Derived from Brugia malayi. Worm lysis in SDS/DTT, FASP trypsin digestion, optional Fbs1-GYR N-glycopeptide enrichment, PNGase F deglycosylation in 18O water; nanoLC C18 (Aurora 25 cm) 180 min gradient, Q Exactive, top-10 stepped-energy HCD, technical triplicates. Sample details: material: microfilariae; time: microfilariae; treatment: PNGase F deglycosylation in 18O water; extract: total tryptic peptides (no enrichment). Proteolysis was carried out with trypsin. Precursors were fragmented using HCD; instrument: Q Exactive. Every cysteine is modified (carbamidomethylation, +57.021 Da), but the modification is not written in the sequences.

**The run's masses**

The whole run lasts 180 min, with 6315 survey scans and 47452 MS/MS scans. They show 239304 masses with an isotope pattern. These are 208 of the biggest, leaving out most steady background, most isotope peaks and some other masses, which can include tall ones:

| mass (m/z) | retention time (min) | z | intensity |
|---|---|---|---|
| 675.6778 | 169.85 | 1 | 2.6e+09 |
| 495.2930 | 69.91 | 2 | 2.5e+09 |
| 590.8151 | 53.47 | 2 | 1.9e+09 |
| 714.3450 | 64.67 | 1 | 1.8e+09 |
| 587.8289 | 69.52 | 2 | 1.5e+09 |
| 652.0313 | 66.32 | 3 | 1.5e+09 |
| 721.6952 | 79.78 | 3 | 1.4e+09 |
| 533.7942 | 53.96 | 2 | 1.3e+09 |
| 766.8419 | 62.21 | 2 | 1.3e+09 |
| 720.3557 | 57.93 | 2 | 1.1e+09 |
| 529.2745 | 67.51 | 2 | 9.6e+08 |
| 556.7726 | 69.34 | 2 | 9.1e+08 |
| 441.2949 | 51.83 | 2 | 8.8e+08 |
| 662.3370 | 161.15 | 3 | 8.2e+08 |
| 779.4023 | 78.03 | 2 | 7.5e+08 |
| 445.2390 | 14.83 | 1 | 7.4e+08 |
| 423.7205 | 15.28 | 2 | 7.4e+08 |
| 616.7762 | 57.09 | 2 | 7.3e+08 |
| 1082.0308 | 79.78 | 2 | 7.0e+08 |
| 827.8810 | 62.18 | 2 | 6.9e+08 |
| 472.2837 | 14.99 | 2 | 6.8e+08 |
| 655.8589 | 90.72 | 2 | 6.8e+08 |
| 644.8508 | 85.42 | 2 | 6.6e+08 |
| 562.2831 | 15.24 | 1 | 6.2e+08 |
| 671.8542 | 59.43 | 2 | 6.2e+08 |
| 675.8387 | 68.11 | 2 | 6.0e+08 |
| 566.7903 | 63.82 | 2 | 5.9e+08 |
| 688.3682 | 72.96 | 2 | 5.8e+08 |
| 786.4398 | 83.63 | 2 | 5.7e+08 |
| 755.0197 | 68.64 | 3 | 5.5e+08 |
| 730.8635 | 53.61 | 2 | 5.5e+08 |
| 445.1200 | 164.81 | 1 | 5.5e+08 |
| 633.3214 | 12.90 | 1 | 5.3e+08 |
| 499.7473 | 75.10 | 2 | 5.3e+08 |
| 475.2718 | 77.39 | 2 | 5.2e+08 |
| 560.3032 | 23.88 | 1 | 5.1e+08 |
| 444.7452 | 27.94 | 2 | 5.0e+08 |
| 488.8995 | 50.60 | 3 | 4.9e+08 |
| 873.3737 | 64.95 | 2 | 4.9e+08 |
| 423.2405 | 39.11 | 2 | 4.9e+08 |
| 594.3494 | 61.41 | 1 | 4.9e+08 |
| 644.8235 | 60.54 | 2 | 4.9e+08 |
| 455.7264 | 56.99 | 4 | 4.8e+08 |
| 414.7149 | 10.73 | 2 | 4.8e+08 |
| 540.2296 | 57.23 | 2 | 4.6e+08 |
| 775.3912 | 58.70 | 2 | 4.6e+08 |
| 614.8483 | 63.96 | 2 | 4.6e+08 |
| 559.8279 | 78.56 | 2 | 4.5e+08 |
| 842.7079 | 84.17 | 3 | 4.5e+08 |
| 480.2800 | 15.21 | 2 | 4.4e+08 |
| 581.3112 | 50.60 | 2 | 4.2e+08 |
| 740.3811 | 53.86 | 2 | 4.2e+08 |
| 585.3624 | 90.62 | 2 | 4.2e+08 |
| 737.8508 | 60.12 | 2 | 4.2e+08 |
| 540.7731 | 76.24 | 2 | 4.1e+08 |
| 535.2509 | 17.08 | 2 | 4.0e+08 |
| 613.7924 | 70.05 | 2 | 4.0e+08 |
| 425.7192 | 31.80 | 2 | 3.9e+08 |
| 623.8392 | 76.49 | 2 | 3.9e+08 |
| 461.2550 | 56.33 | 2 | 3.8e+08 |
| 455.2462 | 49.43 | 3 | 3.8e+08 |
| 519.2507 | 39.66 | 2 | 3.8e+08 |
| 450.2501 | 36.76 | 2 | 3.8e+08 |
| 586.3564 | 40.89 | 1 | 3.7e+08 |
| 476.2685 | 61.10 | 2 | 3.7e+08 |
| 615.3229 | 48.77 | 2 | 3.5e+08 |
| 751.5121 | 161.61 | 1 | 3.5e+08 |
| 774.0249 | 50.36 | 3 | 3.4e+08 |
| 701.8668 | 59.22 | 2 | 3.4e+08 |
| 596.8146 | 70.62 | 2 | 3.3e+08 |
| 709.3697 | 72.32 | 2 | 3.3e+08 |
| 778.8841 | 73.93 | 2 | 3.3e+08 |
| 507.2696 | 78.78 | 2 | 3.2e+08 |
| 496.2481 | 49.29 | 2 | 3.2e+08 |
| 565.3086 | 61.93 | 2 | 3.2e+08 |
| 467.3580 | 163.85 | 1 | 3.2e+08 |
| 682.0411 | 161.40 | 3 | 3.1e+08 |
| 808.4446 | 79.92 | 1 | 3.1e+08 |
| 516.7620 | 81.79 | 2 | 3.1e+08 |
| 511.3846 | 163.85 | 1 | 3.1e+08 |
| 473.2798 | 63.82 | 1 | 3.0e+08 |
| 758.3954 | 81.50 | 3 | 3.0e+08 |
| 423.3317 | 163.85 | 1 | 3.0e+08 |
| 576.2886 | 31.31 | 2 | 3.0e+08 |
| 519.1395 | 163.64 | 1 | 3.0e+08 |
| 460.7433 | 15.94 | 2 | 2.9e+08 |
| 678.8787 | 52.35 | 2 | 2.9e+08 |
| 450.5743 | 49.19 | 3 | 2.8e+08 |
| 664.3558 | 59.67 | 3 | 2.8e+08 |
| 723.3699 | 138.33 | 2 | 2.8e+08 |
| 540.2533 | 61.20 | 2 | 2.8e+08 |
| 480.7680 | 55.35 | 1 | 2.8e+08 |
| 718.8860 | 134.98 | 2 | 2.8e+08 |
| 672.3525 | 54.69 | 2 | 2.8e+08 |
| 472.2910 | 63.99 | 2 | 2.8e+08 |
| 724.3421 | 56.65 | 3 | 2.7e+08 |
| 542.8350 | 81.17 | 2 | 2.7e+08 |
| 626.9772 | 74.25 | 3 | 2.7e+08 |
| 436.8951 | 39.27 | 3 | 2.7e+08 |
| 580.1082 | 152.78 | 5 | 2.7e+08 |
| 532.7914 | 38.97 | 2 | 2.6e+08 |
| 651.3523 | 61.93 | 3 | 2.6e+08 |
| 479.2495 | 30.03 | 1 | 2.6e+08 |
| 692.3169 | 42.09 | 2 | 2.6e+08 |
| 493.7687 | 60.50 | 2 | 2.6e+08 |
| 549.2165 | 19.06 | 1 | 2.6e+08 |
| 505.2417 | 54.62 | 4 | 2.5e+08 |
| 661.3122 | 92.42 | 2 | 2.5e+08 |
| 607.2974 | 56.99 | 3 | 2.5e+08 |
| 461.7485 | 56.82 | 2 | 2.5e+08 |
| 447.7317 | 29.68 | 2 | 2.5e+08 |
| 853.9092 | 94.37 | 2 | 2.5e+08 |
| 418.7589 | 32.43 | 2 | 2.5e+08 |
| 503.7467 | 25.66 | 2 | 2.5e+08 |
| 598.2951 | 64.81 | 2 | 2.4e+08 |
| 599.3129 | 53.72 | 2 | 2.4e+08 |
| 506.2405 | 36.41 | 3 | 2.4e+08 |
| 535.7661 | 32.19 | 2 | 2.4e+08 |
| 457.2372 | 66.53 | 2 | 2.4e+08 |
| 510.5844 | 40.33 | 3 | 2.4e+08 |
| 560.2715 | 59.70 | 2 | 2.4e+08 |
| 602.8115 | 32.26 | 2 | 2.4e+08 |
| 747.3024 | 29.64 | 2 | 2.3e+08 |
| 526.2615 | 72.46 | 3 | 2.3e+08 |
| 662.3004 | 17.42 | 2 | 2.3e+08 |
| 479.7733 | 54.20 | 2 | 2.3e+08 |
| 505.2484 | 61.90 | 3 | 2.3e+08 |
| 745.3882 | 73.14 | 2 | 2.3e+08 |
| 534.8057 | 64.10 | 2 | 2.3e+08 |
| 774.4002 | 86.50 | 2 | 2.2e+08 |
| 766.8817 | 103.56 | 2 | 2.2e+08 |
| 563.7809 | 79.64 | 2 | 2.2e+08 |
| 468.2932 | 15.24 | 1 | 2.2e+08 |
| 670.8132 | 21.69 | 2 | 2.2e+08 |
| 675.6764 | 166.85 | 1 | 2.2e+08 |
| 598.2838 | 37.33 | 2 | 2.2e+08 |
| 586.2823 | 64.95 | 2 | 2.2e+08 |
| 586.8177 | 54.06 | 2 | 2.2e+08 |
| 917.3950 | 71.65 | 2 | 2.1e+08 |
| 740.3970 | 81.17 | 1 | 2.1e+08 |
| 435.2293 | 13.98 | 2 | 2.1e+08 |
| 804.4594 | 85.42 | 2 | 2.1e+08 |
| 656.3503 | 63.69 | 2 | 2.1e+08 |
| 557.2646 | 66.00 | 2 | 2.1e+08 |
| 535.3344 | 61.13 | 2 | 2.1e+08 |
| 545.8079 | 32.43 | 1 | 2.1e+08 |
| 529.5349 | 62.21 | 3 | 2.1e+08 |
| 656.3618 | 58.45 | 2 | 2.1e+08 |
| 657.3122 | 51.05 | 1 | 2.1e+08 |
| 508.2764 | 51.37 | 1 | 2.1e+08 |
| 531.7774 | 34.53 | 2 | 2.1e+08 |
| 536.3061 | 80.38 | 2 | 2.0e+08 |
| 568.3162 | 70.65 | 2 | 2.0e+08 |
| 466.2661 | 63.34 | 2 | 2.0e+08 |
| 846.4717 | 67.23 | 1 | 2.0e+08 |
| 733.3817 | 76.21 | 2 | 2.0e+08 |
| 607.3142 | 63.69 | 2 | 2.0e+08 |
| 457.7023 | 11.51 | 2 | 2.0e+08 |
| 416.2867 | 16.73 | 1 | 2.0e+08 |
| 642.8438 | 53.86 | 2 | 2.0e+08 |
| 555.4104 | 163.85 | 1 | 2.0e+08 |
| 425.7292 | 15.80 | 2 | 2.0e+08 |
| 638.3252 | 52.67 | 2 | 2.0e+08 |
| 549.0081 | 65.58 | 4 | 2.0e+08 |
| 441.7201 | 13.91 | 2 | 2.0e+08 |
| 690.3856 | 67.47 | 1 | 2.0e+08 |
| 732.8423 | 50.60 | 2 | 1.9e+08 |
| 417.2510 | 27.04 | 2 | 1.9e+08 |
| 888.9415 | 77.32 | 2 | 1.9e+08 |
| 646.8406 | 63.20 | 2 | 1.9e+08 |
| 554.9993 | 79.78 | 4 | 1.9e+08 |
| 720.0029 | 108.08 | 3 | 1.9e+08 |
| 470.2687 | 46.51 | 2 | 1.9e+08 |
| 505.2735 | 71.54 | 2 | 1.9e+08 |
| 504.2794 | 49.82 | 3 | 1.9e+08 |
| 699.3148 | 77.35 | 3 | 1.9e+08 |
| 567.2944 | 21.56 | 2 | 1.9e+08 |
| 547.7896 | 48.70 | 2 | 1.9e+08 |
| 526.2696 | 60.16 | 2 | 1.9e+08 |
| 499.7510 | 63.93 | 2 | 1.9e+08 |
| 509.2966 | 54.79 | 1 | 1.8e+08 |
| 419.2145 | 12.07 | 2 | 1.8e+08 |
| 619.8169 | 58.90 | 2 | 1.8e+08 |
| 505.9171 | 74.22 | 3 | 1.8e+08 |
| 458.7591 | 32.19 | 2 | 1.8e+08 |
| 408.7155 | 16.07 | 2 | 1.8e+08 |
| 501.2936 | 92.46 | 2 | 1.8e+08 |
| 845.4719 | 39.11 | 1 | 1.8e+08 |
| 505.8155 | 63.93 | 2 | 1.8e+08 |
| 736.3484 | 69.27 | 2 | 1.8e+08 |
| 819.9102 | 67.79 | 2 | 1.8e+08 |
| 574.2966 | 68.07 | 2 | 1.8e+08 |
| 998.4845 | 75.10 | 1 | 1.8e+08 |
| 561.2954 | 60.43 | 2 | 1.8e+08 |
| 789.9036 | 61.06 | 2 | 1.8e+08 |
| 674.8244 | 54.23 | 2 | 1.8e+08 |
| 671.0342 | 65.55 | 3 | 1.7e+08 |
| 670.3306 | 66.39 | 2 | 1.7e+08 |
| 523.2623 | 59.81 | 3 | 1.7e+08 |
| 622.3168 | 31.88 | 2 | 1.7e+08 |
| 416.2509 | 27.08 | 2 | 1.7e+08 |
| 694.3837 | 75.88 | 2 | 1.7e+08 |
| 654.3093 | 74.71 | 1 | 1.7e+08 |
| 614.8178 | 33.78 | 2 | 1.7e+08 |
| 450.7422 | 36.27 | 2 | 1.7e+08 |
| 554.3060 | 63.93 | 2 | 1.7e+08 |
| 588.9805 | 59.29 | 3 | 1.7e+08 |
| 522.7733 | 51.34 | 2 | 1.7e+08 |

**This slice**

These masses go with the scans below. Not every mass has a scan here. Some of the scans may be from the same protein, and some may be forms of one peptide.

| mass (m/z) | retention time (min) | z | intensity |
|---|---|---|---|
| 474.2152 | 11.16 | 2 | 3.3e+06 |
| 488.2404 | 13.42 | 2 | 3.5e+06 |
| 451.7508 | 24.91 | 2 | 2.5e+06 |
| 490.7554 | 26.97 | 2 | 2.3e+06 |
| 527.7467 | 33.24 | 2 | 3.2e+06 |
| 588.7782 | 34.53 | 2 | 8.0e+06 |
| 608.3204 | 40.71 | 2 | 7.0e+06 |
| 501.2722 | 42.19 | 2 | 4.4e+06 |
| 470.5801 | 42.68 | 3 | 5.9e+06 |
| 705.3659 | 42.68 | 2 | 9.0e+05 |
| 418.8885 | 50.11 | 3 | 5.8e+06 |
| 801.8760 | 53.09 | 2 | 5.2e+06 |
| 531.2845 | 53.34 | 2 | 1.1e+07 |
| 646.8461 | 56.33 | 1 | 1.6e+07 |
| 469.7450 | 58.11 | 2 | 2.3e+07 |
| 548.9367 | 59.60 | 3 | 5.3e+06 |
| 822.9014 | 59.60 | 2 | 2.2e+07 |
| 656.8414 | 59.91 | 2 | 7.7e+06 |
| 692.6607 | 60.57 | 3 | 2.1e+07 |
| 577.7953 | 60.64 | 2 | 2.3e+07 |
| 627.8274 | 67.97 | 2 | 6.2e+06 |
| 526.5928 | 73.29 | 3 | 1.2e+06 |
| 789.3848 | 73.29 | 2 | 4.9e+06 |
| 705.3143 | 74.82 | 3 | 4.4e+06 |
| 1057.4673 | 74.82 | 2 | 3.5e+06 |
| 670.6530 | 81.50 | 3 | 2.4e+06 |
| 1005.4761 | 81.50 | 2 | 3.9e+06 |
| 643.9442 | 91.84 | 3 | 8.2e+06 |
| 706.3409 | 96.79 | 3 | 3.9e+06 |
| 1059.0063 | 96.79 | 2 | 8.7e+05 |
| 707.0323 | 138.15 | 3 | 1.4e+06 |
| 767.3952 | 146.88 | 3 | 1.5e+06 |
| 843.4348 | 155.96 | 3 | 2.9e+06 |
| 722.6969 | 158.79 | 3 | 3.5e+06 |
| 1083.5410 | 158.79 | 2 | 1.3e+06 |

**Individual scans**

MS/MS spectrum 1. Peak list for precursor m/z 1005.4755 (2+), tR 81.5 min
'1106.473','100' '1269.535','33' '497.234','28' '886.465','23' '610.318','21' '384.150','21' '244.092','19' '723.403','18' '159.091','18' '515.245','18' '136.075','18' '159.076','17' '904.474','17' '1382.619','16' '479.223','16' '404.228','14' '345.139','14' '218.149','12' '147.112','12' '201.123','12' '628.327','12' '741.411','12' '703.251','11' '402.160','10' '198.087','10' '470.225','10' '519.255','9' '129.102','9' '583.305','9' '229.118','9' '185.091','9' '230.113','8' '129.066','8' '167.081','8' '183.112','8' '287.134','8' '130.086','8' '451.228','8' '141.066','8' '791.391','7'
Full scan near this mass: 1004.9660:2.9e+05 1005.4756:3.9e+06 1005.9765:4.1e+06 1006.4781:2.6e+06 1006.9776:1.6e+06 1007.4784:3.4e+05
Proposed peptide: LGTGADILYPSSGGSDDWAK
Reliability: 0.90
Assigned peaks:
147.112: y1
218.149: y2
404.228: y3
519.255: y4
1106.473: y11
1269.535: y12
1382.619: y13
515.245: b6
628.327: b7
741.411: b8
904.474: b9
129.102: y1-18
130.086: y1-17
201.123: y2-17
497.234: b6-18
610.318: b7-18
723.403: b8-18
886.465: b9-18
129.066: int(GA)
141.066: int(GT-18)
159.076: int(GT)
167.081: int(PS-18)
185.091: int(PS)
229.118: int(DI)
230.113: int(TGA)
244.092: int(GAD)
287.134: int(GTGA)
345.139: int(TGAD)
136.075: imm Y
159.091: imm W

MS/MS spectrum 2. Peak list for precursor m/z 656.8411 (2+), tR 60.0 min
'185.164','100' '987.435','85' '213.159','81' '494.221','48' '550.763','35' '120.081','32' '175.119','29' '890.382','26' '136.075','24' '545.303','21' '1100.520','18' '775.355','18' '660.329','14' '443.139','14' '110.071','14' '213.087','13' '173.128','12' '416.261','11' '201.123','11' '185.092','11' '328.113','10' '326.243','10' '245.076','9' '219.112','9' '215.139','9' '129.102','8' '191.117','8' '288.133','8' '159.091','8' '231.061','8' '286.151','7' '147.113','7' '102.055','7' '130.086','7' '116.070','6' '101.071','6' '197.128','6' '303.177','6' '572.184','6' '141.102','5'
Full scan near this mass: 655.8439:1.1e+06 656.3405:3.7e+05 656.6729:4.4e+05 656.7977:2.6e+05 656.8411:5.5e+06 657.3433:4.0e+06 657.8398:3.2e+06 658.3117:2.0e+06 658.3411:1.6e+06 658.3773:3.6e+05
Proposed peptide: IVLPDDDEIQR
Reliability: 0.99
Assigned peaks:
175.119: y1
303.177: y2
416.261: y3
545.303: y4
660.329: y5
775.355: y6
890.382: y7
987.435: y8
494.221: y8(2+)
1100.520: y9
550.763: y9(2+)
213.159: b2
326.243: b3
286.151: y2-17
185.164: a2
185.092: int(PD-28)
213.087: int(PD)
231.061: int(DD)
245.076: int(DE)
328.113: int(PDD)
443.139: int(PDDD)
572.184: int(PDDDE)
101.071: imm Q
102.055: imm E

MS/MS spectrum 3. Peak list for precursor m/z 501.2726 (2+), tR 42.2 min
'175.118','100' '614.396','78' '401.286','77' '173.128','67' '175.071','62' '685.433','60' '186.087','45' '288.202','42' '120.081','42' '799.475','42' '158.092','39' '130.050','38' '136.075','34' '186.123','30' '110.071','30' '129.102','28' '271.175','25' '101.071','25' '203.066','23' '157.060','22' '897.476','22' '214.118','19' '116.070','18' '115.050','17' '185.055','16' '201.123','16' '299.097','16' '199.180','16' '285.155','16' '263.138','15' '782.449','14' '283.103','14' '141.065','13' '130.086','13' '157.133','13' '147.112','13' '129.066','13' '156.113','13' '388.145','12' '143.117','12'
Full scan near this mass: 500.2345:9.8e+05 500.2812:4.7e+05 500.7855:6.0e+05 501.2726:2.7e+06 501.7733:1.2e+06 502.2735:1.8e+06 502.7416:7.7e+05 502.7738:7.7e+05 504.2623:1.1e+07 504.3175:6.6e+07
Proposed peptide: DSNANVLLR
Reliability: 0.99
Assigned peaks:
175.118: y1
288.202: y2
401.286: y3
614.396: y5
685.433: y6
799.475: y7
203.066: b2
388.145: b4
158.092: y1-17
271.175: y2-17
782.449: y7-17
185.055: b2-18
299.097: b3-18
175.071: a2
186.087: int(NA)
186.123: int(NV-28)
214.118: int(NV)
285.155: int(ANV)

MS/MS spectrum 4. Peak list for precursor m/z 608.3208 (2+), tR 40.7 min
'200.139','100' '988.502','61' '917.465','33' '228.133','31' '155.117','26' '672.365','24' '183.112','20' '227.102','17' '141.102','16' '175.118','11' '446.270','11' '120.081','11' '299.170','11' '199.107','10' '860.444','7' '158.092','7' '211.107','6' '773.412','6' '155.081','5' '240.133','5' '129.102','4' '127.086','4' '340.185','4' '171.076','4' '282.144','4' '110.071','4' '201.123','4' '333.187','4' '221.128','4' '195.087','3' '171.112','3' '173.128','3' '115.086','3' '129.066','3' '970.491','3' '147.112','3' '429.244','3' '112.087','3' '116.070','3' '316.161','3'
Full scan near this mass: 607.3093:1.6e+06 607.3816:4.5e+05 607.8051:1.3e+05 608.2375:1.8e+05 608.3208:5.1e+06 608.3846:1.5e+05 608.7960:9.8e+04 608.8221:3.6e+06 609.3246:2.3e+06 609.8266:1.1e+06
Proposed peptide: NIAGSTPELGTR
Reliability: 0.99
Assigned peaks:
175.118: y1
333.187: y3
446.270: y4
672.365: y6
773.412: y7
860.444: y8
917.465: y9
988.502: y10
228.133: b2
299.170: b3
158.092: y1-17
316.161: y3-17
429.244: y4-17
970.491: y10-18
211.107: b2-17
282.144: b3-17
200.139: a2
129.066: int(AG)
171.112: int(LG)
199.107: int(TP)
227.102: int(PE)
340.185: int(PEL)
112.087: imm R-17

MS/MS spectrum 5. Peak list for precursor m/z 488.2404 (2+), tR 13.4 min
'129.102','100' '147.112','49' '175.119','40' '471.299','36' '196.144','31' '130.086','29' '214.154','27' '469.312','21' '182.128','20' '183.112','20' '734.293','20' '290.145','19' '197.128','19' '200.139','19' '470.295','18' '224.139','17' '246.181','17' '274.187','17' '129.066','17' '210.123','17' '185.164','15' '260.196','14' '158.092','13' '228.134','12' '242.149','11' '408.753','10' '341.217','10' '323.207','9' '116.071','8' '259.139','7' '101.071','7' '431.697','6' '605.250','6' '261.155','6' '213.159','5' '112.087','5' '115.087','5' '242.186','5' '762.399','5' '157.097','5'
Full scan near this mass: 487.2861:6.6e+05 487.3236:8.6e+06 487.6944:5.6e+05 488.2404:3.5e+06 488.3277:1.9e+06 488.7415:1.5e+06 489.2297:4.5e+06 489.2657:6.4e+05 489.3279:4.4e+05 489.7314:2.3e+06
Proposed peptide: IKEEADDR
Reliability: 0.99
Assigned peaks:
175.119: y1
290.145: y2
605.250: y5
734.293: y6
431.697: y7(2+)
242.186: b2
158.092: y1-17
112.087: imm R-17

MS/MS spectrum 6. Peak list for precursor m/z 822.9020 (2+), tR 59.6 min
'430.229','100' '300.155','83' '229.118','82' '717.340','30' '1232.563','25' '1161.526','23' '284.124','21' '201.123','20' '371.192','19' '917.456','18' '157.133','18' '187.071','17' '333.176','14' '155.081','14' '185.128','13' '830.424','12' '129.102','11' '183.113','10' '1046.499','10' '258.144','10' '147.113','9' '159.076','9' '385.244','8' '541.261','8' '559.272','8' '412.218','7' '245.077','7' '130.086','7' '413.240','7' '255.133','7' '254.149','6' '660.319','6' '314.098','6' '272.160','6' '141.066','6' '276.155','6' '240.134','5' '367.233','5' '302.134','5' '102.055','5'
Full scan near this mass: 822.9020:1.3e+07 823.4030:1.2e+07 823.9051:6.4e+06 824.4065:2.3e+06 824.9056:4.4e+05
Proposed peptide: IDALADESLGTEPGEK
Reliability: 0.99
Assigned peaks:
147.113: y1
276.155: y2
333.176: y3
430.229: y4
559.272: y5
660.319: y6
717.340: y7
830.424: y8
917.456: y9
1046.499: y10
1161.526: y11
1232.563: y12
229.118: b2
300.155: b3
413.240: b4
129.102: y1-18
130.086: y1-17
258.144: y2-18
412.218: y4-18
541.261: y5-18
201.123: a2
272.160: a3
385.244: a4
141.066: int(GT-18)
155.081: int(PG)
157.133: int(AL-28)
159.076: int(GT)
185.128: int(AL)
187.071: int(DA)
245.077: int(DE)
284.124: int(EPG)
371.192: int(DALA)
102.055: imm E

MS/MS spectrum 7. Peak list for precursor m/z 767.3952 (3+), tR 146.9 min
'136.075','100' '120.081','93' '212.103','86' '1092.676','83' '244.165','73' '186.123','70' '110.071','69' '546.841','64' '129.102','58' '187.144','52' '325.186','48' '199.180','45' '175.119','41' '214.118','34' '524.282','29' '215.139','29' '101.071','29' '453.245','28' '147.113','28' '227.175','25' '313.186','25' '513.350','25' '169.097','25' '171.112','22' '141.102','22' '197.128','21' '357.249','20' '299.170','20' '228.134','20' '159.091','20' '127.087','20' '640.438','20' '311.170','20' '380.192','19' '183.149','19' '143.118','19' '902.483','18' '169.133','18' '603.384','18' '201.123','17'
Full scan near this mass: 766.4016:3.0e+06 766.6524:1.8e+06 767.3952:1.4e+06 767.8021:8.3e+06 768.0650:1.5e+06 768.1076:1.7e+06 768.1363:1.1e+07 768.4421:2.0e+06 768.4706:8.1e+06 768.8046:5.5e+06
Proposed peptide: NVVLEHLEEAYTSQNWLVR
Reliability: 0.60
Assigned peaks:
175.119: y1
902.483: y7
214.118: b2
313.186: b3
186.123: a2
380.192: int(LEH)
101.071: imm Q
110.071: imm H
136.075: imm Y
159.091: imm W

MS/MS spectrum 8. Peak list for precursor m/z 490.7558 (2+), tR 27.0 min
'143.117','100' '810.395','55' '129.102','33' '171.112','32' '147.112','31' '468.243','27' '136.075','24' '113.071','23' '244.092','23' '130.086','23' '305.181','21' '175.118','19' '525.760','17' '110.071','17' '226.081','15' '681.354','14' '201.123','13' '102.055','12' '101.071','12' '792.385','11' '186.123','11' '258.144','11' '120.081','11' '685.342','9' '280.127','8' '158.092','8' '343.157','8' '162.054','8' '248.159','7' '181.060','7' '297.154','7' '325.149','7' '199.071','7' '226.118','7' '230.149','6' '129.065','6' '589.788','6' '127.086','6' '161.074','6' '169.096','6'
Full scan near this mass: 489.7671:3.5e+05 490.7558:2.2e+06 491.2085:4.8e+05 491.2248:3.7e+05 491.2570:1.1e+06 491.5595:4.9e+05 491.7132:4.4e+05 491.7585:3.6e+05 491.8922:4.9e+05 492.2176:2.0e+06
Proposed peptide: AVENVYGTK
Reliability: 0.99
Assigned peaks:
147.112: y1
248.159: y2
305.181: y3
468.243: y4
681.354: y6
810.395: y7
171.112: b2
129.102: y1-18
130.086: y1-17
230.149: y2-18
792.385: y7-18
143.117: a2
226.081: int(EN-18)
244.092: int(EN)
325.149: int(VEN-18)
343.157: int(VEN)
102.055: imm E
136.075: imm Y

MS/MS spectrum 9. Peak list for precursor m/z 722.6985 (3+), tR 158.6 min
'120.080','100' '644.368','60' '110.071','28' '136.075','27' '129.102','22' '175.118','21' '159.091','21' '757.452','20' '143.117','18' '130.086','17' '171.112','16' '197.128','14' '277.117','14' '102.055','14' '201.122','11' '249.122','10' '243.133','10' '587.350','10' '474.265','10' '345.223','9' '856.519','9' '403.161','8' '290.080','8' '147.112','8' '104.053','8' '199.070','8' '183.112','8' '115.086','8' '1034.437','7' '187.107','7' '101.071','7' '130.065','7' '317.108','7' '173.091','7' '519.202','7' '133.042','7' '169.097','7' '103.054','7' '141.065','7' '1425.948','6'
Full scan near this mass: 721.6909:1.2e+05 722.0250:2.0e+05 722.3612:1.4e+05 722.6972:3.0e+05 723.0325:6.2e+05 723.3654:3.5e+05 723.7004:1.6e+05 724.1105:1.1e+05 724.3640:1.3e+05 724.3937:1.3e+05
Proposed peptide: TTSNDICEIFEVLGIEAVR
Reliability: 0.99
Assigned peaks:
175.118: y1
345.223: y3
474.265: y4
587.350: y5
644.368: y6
757.452: y7
856.519: y8
519.202: b5
1034.437: b9
143.117: int(LG-28)
171.112: int(LG)
243.133: int(EI)
249.122: int(FE-28)
277.117: int(FE)
290.080: int(CE)
317.108: int(SND)
403.161: int(ICE)
102.055: imm E
120.080: imm F
133.042: imm C(cam)

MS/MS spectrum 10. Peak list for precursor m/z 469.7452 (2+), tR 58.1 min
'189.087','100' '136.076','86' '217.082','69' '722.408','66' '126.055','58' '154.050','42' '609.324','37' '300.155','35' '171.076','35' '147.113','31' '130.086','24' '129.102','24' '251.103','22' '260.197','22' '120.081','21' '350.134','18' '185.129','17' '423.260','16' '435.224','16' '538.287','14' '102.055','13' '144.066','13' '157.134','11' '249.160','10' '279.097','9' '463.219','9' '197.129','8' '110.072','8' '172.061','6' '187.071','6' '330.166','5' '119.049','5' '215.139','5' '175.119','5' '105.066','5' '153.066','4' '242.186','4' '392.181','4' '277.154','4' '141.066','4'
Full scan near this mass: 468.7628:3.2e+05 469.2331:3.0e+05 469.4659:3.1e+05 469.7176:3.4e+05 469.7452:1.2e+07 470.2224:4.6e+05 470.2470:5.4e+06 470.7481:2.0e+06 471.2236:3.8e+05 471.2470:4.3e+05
Proposed peptide: SELADYLK
Reliability: 0.99
Assigned peaks:
147.113: y1
260.197: y2
423.260: y3
538.287: y4
609.324: y5
722.408: y6
217.082: b2
330.166: b3
129.102: y1-18
130.086: y1-17
242.186: y2-18
189.087: a2
157.134: int(LA-28)
185.129: int(LA)
187.071: int(AD)
249.160: int(YL-28)
251.103: int(DY-28)
277.154: int(YL)
279.097: int(DY)
300.155: int(LAD)
350.134: int(ADY)
392.181: int(DYL)
463.219: int(LADY)
102.055: imm E
136.076: imm Y

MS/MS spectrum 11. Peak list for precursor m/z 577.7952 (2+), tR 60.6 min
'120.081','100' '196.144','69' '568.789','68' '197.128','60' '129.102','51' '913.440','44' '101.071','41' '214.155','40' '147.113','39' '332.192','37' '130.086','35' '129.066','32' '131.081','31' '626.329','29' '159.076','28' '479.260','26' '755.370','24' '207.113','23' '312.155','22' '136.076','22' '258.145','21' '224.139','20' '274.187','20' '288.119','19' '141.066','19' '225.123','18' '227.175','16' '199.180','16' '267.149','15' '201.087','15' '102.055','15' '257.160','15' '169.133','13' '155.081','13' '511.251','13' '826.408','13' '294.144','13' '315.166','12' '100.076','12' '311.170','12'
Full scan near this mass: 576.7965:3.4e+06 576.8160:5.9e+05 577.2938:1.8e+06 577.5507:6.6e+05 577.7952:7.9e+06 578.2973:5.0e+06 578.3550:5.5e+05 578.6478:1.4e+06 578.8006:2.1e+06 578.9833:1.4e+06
Proposed peptide: QLSAEFFGQK
Reliability: 0.99
Assigned peaks:
147.113: y1
332.192: y3
479.260: y4
626.329: y5
755.370: y6
826.408: y7
913.440: y8
129.102: y1-18
130.086: y1-17
257.160: y2-18
258.145: y2-17
315.166: y3-17
224.139: b2-18
225.123: b2-17
311.170: b3-18
312.155: b3-17
511.251: b5-18
101.071: a1
214.155: a2
568.789: p-18(2+)
131.081: int(SA-28)
141.066: int(SA-18)
159.076: int(SA)
201.087: int(AE)
288.119: int(SAE)
102.055: imm E
120.081: imm F

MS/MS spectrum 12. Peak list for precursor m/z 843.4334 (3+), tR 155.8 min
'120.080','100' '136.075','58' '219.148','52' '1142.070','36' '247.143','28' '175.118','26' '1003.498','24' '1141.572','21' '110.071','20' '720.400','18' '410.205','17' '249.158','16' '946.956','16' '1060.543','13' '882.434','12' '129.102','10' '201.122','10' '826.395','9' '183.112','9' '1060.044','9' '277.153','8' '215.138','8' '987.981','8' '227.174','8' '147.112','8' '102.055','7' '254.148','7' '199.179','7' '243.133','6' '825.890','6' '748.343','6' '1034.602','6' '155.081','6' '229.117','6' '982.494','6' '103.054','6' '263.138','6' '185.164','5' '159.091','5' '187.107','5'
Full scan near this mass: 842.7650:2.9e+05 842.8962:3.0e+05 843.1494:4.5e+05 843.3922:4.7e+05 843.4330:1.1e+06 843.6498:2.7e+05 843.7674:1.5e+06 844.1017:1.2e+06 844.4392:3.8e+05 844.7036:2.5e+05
Proposed peptide: FVYLLELRPGENDFDGFLLDR
Reliability: 0.99
Assigned peaks:
175.118: y1
720.400: y6
982.494: y8
825.890: y14(2+)
882.434: y15(2+)
946.956: y16(2+)
1003.498: y17(2+)
1060.044: y18(2+)
1141.572: y19(2+)
247.143: b2
410.205: b3
1034.602: b8
219.148: a2
155.081: int(PG)
199.179: int(LL-28)
201.122: int(LD-28)
215.138: int(LE-28)
227.174: int(LL)
229.117: int(LD)
243.133: int(LE)
249.158: int(YL-28)
263.138: int(VY)
277.153: int(YL)
102.055: imm E
120.080: imm F
136.075: imm Y
826.395: y14(2+) M+1
1060.543: y18(2+) M+1
1142.070: y19(2+) M+1

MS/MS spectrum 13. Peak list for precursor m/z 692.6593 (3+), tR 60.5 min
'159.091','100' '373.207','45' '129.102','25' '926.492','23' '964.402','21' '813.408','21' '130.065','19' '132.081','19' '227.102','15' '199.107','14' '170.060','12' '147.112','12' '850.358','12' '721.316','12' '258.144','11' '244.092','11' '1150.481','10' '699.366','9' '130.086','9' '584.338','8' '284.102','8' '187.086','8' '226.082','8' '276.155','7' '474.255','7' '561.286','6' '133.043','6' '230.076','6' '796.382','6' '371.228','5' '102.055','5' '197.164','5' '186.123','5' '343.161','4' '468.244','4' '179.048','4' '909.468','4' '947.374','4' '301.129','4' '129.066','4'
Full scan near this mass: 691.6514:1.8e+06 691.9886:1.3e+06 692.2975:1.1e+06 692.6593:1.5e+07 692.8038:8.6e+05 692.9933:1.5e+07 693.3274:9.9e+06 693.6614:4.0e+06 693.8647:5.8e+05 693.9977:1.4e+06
Proposed peptide: KLENVDNIWNECSTPEK
Reliability: 0.99
Assigned peaks:
147.112: y1
276.155: y2
373.207: y3
474.255: y4
561.286: y5
721.316: y6
850.358: y7
964.402: y8
1150.481: y9
371.228: b3
584.338: b5
699.366: b6
813.408: b7
926.492: b8
129.102: y1-18
130.086: y1-17
258.144: y2-18
947.374: y8-17
468.244: b4-17
796.382: b7-17
909.468: b8-17
199.107: int(TP)
226.082: int(EN-18)
227.102: int(PE)
230.076: int(DN)
244.092: int(EN)
301.129: int(WN)
343.161: int(ENV)
102.055: imm E
133.043: imm C(cam)
159.091: imm W

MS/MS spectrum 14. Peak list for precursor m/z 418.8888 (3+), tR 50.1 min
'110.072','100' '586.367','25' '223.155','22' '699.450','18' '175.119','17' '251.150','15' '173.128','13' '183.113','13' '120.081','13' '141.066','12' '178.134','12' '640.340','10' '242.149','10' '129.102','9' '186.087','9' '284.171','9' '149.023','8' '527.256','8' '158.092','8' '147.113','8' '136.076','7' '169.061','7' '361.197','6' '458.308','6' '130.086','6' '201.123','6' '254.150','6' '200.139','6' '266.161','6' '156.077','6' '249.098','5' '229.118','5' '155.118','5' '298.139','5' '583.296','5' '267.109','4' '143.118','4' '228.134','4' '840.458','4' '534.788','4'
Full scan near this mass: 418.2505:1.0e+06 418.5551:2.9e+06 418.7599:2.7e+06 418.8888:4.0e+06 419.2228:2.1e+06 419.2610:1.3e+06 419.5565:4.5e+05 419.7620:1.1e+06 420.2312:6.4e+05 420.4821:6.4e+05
Proposed peptide: ANLDSLLNEHK as its M+1 isotope
Reliability: 0.99
Assigned peaks:
147.113: y1
284.171: y2
527.256: y4
640.340: y5
840.458: y7
534.788: y9(2+)
186.087: b2
129.102: y1-18
130.086: y1-17
266.161: y2-18
583.296: y10-17(2+)
169.061: b2-17
158.092: a2
110.072: imm H

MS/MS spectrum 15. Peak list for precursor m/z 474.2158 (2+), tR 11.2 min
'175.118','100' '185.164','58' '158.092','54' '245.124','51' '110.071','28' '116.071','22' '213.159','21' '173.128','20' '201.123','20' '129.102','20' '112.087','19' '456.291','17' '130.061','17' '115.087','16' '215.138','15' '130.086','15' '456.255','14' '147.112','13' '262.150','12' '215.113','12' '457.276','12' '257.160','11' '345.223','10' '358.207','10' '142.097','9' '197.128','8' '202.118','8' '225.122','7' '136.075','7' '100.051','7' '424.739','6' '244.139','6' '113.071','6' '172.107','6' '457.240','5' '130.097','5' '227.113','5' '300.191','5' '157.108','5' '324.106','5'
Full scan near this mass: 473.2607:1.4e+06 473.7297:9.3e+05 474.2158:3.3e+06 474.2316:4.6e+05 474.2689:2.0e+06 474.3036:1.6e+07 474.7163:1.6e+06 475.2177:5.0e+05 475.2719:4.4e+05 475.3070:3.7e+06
Proposed peptide: HQEQYDK
Reliability: 0.60
Assigned peaks:
147.112: y1
129.102: y1-18
130.086: y1-17
110.071: imm H
136.075: imm Y

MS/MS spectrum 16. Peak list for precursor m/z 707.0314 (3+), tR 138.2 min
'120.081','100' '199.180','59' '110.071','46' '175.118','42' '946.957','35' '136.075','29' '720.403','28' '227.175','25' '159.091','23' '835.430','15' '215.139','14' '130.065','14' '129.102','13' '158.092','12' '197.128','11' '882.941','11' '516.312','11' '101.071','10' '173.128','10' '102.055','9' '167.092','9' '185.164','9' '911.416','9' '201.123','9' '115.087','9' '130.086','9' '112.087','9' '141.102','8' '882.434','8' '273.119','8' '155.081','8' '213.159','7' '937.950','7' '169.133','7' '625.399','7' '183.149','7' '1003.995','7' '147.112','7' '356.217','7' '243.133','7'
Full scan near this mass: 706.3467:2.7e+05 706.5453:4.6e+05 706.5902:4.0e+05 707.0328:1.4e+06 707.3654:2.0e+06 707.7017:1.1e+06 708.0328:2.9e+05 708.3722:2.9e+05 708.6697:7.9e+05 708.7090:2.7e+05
Relative to scan 12, the neutral mass is about 409.21 Da lighter. The peaks in common include scan 12's y1, y6, y15(2+) and y16(2+). Shifted by that mass: scan 12's b8 to 625.399 (b5 here).
Proposed peptide: LLELRPGENDFDGFLLDR
Reliability: 0.90
Assigned peaks:
175.118: y1
516.312: y4
720.403: y6
835.430: y7
882.434: y15(2+)
946.957: y16(2+)
227.175: b2
356.217: b3
625.399: b5
158.092: y1-17
273.119: y2-17
937.950: y16-18(2+)
199.180: a2
155.081: int(PG)
215.139: int(LE-28)
243.133: int(LE)
102.055: imm E
112.087: imm R-17
120.081: imm F
882.941: y15(2+) M+1

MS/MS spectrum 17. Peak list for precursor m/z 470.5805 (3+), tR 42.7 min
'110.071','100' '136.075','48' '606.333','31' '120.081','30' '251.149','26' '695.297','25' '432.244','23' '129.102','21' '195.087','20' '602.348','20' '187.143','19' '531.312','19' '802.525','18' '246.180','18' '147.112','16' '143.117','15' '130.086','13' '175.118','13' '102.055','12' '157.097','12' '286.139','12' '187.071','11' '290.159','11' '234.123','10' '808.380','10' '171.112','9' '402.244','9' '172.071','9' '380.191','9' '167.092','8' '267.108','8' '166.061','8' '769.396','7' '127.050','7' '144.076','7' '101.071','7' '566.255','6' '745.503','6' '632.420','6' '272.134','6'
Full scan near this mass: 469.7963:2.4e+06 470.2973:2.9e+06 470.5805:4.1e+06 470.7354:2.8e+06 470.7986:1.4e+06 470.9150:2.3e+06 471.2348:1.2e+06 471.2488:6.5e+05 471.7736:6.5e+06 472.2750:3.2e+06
Proposed peptide: LHEGEELAVGEVK
Reliability: 0.99
Assigned peaks:
147.112: y1
246.180: y2
432.244: y4
531.312: y5
602.348: y6
251.149: b2
380.191: b3
566.255: b5
695.297: b6
808.380: b7
129.102: y1-18
130.086: y1-17
143.117: int(AV-28)
157.097: int(VG)
171.112: int(AV)
187.071: int(EG)
267.108: int(HE)
286.139: int(VGE)
102.055: imm E
110.071: imm H

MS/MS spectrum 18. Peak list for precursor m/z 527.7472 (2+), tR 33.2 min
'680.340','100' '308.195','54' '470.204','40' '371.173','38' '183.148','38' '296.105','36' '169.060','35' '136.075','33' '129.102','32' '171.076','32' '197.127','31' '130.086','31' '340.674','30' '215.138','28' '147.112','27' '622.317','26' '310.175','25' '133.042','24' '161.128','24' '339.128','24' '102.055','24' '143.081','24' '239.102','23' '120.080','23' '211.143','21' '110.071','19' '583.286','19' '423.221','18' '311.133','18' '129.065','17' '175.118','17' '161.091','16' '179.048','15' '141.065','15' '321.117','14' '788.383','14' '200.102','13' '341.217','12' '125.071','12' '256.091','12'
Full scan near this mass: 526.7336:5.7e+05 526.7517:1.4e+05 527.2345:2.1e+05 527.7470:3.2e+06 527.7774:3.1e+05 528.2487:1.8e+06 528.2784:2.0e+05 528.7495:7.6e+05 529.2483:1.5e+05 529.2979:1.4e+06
Proposed peptide: EGSTPLCYK
Reliability: 0.99
Assigned peaks:
147.112: y1
310.175: y2
470.204: y3
583.286: y4
680.340: y5
340.674: y5(2+)
129.102: y1-18
130.086: y1-17
169.060: b2-18
256.091: b3-18
102.055: a1
371.173: int(PLC)
133.042: imm C(cam)
136.075: imm Y

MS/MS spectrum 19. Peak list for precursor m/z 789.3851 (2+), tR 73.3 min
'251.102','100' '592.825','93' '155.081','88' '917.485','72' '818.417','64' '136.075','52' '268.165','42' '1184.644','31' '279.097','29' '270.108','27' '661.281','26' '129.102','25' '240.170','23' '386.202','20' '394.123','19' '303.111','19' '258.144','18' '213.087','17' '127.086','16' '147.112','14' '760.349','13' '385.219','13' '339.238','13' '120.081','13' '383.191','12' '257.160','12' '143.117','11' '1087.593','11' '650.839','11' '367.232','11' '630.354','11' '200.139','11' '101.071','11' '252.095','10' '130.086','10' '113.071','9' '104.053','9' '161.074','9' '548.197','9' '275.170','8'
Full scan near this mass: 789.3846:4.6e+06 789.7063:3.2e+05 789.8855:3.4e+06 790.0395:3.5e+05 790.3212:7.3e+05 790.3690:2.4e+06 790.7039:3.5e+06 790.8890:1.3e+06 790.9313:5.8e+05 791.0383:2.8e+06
Proposed peptide: DYDPGIVGMNLQQK
Reliability: 0.99
Assigned peaks:
147.112: y1
275.170: y2
630.354: y5
818.417: y7
917.485: y8
1087.593: y10
1184.644: y11
592.825: y11(2+)
279.097: b2
394.123: b3
548.197: b5
661.281: b6
760.349: b7
129.102: y1-18
130.086: y1-17
257.160: y2-18
258.144: y2-17
385.219: y3-18
386.202: y3-17
251.102: a2
127.086: int(PG-28)
155.081: int(PG)
213.087: int(DP)
268.165: int(PGI)
270.108: int(DPG)
303.111: int(GMN)
367.232: int(PGIV)
383.191: int(DPGI)
101.071: imm Q
104.053: imm M
136.075: imm Y

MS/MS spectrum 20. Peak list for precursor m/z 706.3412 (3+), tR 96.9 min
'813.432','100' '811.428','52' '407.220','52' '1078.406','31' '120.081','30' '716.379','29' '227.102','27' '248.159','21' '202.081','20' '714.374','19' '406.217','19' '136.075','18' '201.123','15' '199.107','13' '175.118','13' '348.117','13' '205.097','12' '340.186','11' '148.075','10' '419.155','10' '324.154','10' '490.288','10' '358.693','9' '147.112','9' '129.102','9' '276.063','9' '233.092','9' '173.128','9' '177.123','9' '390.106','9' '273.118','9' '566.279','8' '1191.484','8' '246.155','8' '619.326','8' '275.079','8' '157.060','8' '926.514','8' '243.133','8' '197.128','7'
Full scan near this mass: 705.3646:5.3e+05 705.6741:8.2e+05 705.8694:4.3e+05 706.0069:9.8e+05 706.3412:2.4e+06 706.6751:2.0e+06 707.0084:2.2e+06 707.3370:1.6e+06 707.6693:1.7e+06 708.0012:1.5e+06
Proposed peptide: SNATNCDLSDILPPELEAR as its M+2 isotope
Reliability: 0.90
Assigned peaks:
175.118: y1
246.155: y2
714.374: y6
811.428: y7
406.217: y7(2+)
202.081: b2
273.118: b3
1078.406: b10
1191.484: b11
324.154: int(PPE)
340.186: int(PEL)
390.106: int(NCD)
566.279: int(PPELE)

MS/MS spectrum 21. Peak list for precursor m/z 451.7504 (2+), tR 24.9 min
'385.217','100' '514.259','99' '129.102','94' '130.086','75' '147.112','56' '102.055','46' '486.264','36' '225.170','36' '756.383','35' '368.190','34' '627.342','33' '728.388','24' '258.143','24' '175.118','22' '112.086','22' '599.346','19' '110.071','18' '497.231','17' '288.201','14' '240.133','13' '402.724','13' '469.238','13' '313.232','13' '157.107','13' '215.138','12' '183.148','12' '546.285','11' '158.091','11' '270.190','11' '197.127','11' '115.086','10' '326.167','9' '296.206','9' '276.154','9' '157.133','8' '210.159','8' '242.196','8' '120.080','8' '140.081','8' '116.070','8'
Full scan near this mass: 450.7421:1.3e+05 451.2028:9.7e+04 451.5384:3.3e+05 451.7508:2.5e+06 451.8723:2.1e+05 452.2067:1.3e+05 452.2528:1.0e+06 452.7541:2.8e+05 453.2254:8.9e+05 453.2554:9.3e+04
Proposed peptide: RIDELEK
Reliability: 0.75
Assigned peaks:
147.112: y1
276.154: y2
270.190: b2
385.217: b3
514.259: b4
627.342: b5
756.383: b6
129.102: y1-18
130.086: y1-17
258.143: y2-18
368.190: b3-17
497.231: b4-17
242.196: a2
486.264: a4
599.346: a5
728.388: a6
102.055: imm E
112.086: imm R-17

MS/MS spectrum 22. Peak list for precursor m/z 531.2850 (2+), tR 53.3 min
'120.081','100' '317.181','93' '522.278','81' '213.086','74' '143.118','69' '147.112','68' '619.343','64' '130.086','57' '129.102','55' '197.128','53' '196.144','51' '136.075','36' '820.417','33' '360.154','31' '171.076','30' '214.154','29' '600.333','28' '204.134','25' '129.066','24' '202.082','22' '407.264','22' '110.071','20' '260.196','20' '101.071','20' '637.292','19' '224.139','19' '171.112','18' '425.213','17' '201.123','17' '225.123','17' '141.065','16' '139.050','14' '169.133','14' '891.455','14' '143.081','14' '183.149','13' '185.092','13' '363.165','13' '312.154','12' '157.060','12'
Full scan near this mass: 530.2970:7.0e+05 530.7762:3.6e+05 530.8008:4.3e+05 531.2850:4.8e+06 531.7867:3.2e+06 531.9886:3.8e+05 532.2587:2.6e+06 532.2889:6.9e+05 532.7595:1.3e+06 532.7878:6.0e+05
Proposed peptide: QLSNPDFLK
Reliability: 0.99
Assigned peaks:
147.112: y1
260.196: y2
407.264: y3
619.343: y5
820.417: y7
129.102: y1-18
130.086: y1-17
224.139: b2-18
225.123: b2-17
312.154: b3-17
425.213: b4-18
637.292: b6-18
101.071: a1
214.154: a2
522.278: p-18(2+)
185.092: int(PD-28)
201.123: int(LS)
202.082: int(SN)
213.086: int(PD)
360.154: int(PDF)
120.081: imm F

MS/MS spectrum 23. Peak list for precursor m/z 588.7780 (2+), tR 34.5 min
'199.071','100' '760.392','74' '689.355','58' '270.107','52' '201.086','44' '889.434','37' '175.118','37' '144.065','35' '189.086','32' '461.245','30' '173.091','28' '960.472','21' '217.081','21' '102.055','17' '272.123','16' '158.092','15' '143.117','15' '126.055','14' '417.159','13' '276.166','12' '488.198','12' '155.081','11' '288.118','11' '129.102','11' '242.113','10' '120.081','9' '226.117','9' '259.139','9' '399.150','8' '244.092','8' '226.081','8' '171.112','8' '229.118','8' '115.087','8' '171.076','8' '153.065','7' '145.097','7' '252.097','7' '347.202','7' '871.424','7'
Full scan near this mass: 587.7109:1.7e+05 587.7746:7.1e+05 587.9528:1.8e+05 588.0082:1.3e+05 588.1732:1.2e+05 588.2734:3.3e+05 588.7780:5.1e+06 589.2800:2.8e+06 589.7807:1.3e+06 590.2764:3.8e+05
Proposed peptide: DTAEAVENATR
Reliability: 0.99
Assigned peaks:
175.118: y1
276.166: y2
347.202: y3
461.245: y4
689.355: y6
760.392: y7
889.434: y8
960.472: y9
217.081: b2
288.118: b3
417.159: b4
488.198: b5
158.092: y1-17
259.139: y2-17
871.424: y8-18
199.071: b2-18
270.107: b3-18
399.150: b4-18
189.086: a2
143.117: int(AV-28)
145.097: int(TA-28)
155.081: int(TA-18)
171.112: int(AV)
173.091: int(TA)
201.086: int(AE)
226.081: int(EN-18)
229.118: int(VE)
244.092: int(EN)
272.123: int(AEA)
102.055: imm E

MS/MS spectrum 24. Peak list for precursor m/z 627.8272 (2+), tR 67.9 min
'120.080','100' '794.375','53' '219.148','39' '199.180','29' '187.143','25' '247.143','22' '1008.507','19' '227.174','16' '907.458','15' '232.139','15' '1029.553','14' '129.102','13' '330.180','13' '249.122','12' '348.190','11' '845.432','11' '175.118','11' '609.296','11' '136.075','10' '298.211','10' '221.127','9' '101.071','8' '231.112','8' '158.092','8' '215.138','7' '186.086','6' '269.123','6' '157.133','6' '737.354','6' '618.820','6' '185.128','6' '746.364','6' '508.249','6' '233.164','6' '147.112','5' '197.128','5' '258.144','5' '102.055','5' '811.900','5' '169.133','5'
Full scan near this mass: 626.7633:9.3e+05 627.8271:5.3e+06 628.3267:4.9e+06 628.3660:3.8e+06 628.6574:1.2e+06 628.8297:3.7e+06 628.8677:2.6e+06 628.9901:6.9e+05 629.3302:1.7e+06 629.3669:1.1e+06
Proposed peptide: VFTIGQTFEGR
Reliability: 0.99
Assigned peaks:
175.118: y1
232.139: y2
508.249: y4
609.296: y5
737.354: y6
794.375: y7
907.458: y8
1008.507: y9
247.143: b2
348.190: b3
158.092: y1-17
330.180: b3-18
219.148: a2
618.820: p-18(2+)
186.086: int(GQ)
187.143: int(TI-28)
197.128: int(TI-18)
215.138: int(TI)
221.127: int(FT-28)
231.112: int(FT-18)
249.122: int(FT)
101.071: imm Q
102.055: imm E
120.080: imm F
Looks chimeric with: LIAIVDDQLQK (2+, m/z 628.37): y1 147.112, b2 227.174, b3 298.211, y6 746.364, y7 845.432, y9 1029.553

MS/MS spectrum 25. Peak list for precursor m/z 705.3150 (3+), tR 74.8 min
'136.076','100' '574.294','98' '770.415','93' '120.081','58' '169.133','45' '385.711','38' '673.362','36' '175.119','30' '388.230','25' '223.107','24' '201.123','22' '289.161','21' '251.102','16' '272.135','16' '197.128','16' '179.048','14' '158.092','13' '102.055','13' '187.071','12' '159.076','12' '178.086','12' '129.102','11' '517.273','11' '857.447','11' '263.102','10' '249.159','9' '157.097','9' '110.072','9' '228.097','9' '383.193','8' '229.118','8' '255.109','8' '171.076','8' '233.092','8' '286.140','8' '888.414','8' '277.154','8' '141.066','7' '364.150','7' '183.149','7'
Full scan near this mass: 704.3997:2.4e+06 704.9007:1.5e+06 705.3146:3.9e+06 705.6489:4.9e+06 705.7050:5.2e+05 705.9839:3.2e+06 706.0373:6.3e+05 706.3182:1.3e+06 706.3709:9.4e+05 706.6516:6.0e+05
Proposed peptide: YSGTFDLEDDNSPVGEVNR
Reliability: 0.99
Assigned peaks:
175.119: y1
289.161: y2
388.230: y3
517.273: y4
574.294: y5
673.362: y6
770.415: y7
385.711: y7(2+)
857.447: y8
251.102: b2
158.092: y1-17
272.135: y2-17
233.092: b2-18
223.107: a2
129.102: int(VG-28)
141.066: int(GT-18)
157.097: int(VG)
159.076: int(GT)
169.133: int(PV-28)
187.071: int(GE)
197.128: int(PV)
201.123: int(DL-28)
229.118: int(DL)
263.102: int(FD)
286.140: int(VGE)
364.150: int(TFD)
383.193: int(PVGE)
102.055: imm E
120.081: imm F
136.076: imm Y

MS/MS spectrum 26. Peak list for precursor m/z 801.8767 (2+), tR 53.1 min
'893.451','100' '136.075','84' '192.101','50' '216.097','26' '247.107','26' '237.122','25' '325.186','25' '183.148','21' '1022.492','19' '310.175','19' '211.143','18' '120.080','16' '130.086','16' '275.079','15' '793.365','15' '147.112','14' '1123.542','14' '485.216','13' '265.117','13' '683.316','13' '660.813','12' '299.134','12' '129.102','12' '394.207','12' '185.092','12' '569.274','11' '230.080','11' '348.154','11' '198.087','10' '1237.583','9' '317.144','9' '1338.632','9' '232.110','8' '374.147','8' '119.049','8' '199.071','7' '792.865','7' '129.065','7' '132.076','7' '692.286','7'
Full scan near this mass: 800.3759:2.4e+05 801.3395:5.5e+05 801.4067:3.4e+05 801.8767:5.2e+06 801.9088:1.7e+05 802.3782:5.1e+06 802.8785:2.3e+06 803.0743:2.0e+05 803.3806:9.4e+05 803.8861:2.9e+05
Proposed peptide: YTTNTEPLNCVYK
Reliability: 0.99
Assigned peaks:
147.112: y1
310.175: y2
569.274: y4
683.316: y5
893.451: y7
1022.492: y8
1123.542: y9
1237.583: y10
1338.632: y11
265.117: b2
129.102: y1-18
130.086: y1-17
660.813: y11-18(2+)
247.107: b2-18
348.154: b3-18
692.286: b6-18
237.122: a2
792.865: p-18(2+)
793.365: p-17(2+)
183.148: int(PL-28)
198.087: int(TN-18)
211.143: int(PL)
216.097: int(TN)
275.079: int(NC)
299.134: int(TTN-18)
317.144: int(TTN)
325.186: int(PLN)
374.147: int(NCV)
485.216: int(PLNC)
136.075: imm Y

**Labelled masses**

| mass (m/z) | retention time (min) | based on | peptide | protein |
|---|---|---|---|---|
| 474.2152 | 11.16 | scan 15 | HQEQYDK (uncertain) | bma-nsy-4, if the peptide is right |
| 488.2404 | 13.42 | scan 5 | IKEEADDR | bma-nol-58 |
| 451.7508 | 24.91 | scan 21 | RIDELEK (uncertain) | - |
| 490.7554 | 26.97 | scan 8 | AVENVYGTK | Peptidase_M14 domain-containing protein (A0A4E9FK49) |
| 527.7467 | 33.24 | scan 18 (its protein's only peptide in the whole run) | EGSTPLCYK | Bm4821, isoform a (A0A0H5SNP7) (rests on one peptide) |
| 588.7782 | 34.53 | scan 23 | DTAEAVENATR | bma-nol-58 |
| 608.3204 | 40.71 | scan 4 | NIAGSTPELGTR | bma-nsy-4 |
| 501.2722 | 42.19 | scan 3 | DSNANVLLR | bma-nsy-4 |
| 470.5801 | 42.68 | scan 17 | LHEGEELAVGEVK | bma-nol-58 |
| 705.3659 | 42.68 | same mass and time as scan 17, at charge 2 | LHEGEELAVGEVK | bma-nol-58 |
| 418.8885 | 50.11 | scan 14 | ANLDSLLNEHK as its M+1 isotope | bma-nol-58 |
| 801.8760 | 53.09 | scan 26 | YTTNTEPLNCVYK | bma-nsy-4 |
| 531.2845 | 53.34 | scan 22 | QLSNPDFLK | Bm3228 (A0A0K0J9D8) |
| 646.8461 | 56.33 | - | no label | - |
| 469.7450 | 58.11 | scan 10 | SELADYLK | bma-nol-58 |
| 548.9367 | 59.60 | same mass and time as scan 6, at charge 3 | IDALADESLGTEPGEK | bma-nol-58 |
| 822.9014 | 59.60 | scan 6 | IDALADESLGTEPGEK | bma-nol-58 |
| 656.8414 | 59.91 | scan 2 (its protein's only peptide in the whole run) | IVLPDDDEIQR | Bm3396 (A0A0H5S5Y7) (rests on one peptide) |
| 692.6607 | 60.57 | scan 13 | KLENVDNIWNECSTPEK | bma-nol-58 |
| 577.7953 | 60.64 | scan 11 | QLSAEFFGQK | bma-nsy-4 |
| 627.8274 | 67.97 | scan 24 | VFTIGQTFEGR | Peptidase_M14 domain-containing protein (A0A4E9FK49) |
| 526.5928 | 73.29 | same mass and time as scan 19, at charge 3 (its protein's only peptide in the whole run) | DYDPGIVGMNLQQK | Bm11092, isoform b (A0A1I9G5E0) (rests on one peptide) |
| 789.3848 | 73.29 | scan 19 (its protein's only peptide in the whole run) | DYDPGIVGMNLQQK | Bm11092, isoform b (A0A1I9G5E0) (rests on one peptide) |
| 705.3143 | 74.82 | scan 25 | YSGTFDLEDDNSPVGEVNR | bma-nsy-4 |
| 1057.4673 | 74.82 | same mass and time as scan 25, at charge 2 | YSGTFDLEDDNSPVGEVNR | bma-nsy-4 |
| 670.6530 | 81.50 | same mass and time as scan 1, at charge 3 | LGTGADILYPSSGGSDDWAK | Peptidase_M14 domain-containing protein (A0A4E9FK49) |
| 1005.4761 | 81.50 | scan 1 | LGTGADILYPSSGGSDDWAK | Peptidase_M14 domain-containing protein (A0A4E9FK49) |
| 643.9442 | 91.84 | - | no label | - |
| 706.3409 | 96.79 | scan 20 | SNATNCDLSDILPPELEAR as its M+2 isotope | bma-nol-58 |
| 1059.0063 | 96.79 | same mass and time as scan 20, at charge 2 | SNATNCDLSDILPPELEAR as its M+2 isotope | bma-nol-58 |
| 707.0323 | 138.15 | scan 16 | LLELRPGENDFDGFLLDR | Peptidase_M14 domain-containing protein (A0A4E9FK49) |
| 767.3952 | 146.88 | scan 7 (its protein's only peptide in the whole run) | NVVLEHLEEAYTSQNWLVR (uncertain) | bma-stt-3, if the peptide is right (rests on one peptide) |
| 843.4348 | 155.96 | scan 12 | FVYLLELRPGENDFDGFLLDR | Peptidase_M14 domain-containing protein (A0A4E9FK49) |
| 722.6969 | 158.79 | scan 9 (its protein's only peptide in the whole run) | TTSNDICEIFEVLGIEAVR | bma-ama-1 (rests on one peptide) |
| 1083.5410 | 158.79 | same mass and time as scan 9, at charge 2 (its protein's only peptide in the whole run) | TTSNDICEIFEVLGIEAVR | bma-ama-1 (rests on one peptide) |

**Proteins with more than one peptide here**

- Scans 1, 8, 12, 16 and 24: 5 peptides of Peptidase_M14 domain-containing protein (Bm11718, A0A4E9FK49). These scans cover residues 182-192, 394-402, 405-424 and 431-451 of its 592 residues.
- Scans 3, 4, 11, 25 and 26: 5 peptides of BMA-NSY-4 (bma-nsy-4, A0A0K0JN50). These scans cover residues 63-71, 73-85, 91-109 and 279-300 of its 309 residues. Scan 15 may belong here too.
- Scans 5, 6, 10, 13, 14, 17, 20 and 23: 8 peptides of BMA-NOL-5, isoform b (bma-nol-58, A0A0J9Y642). These scans cover residues 21-37, 52-62, 80-92, 120-130, 213-231, 267-274, 370-385 and 477-484 of its 486 residues.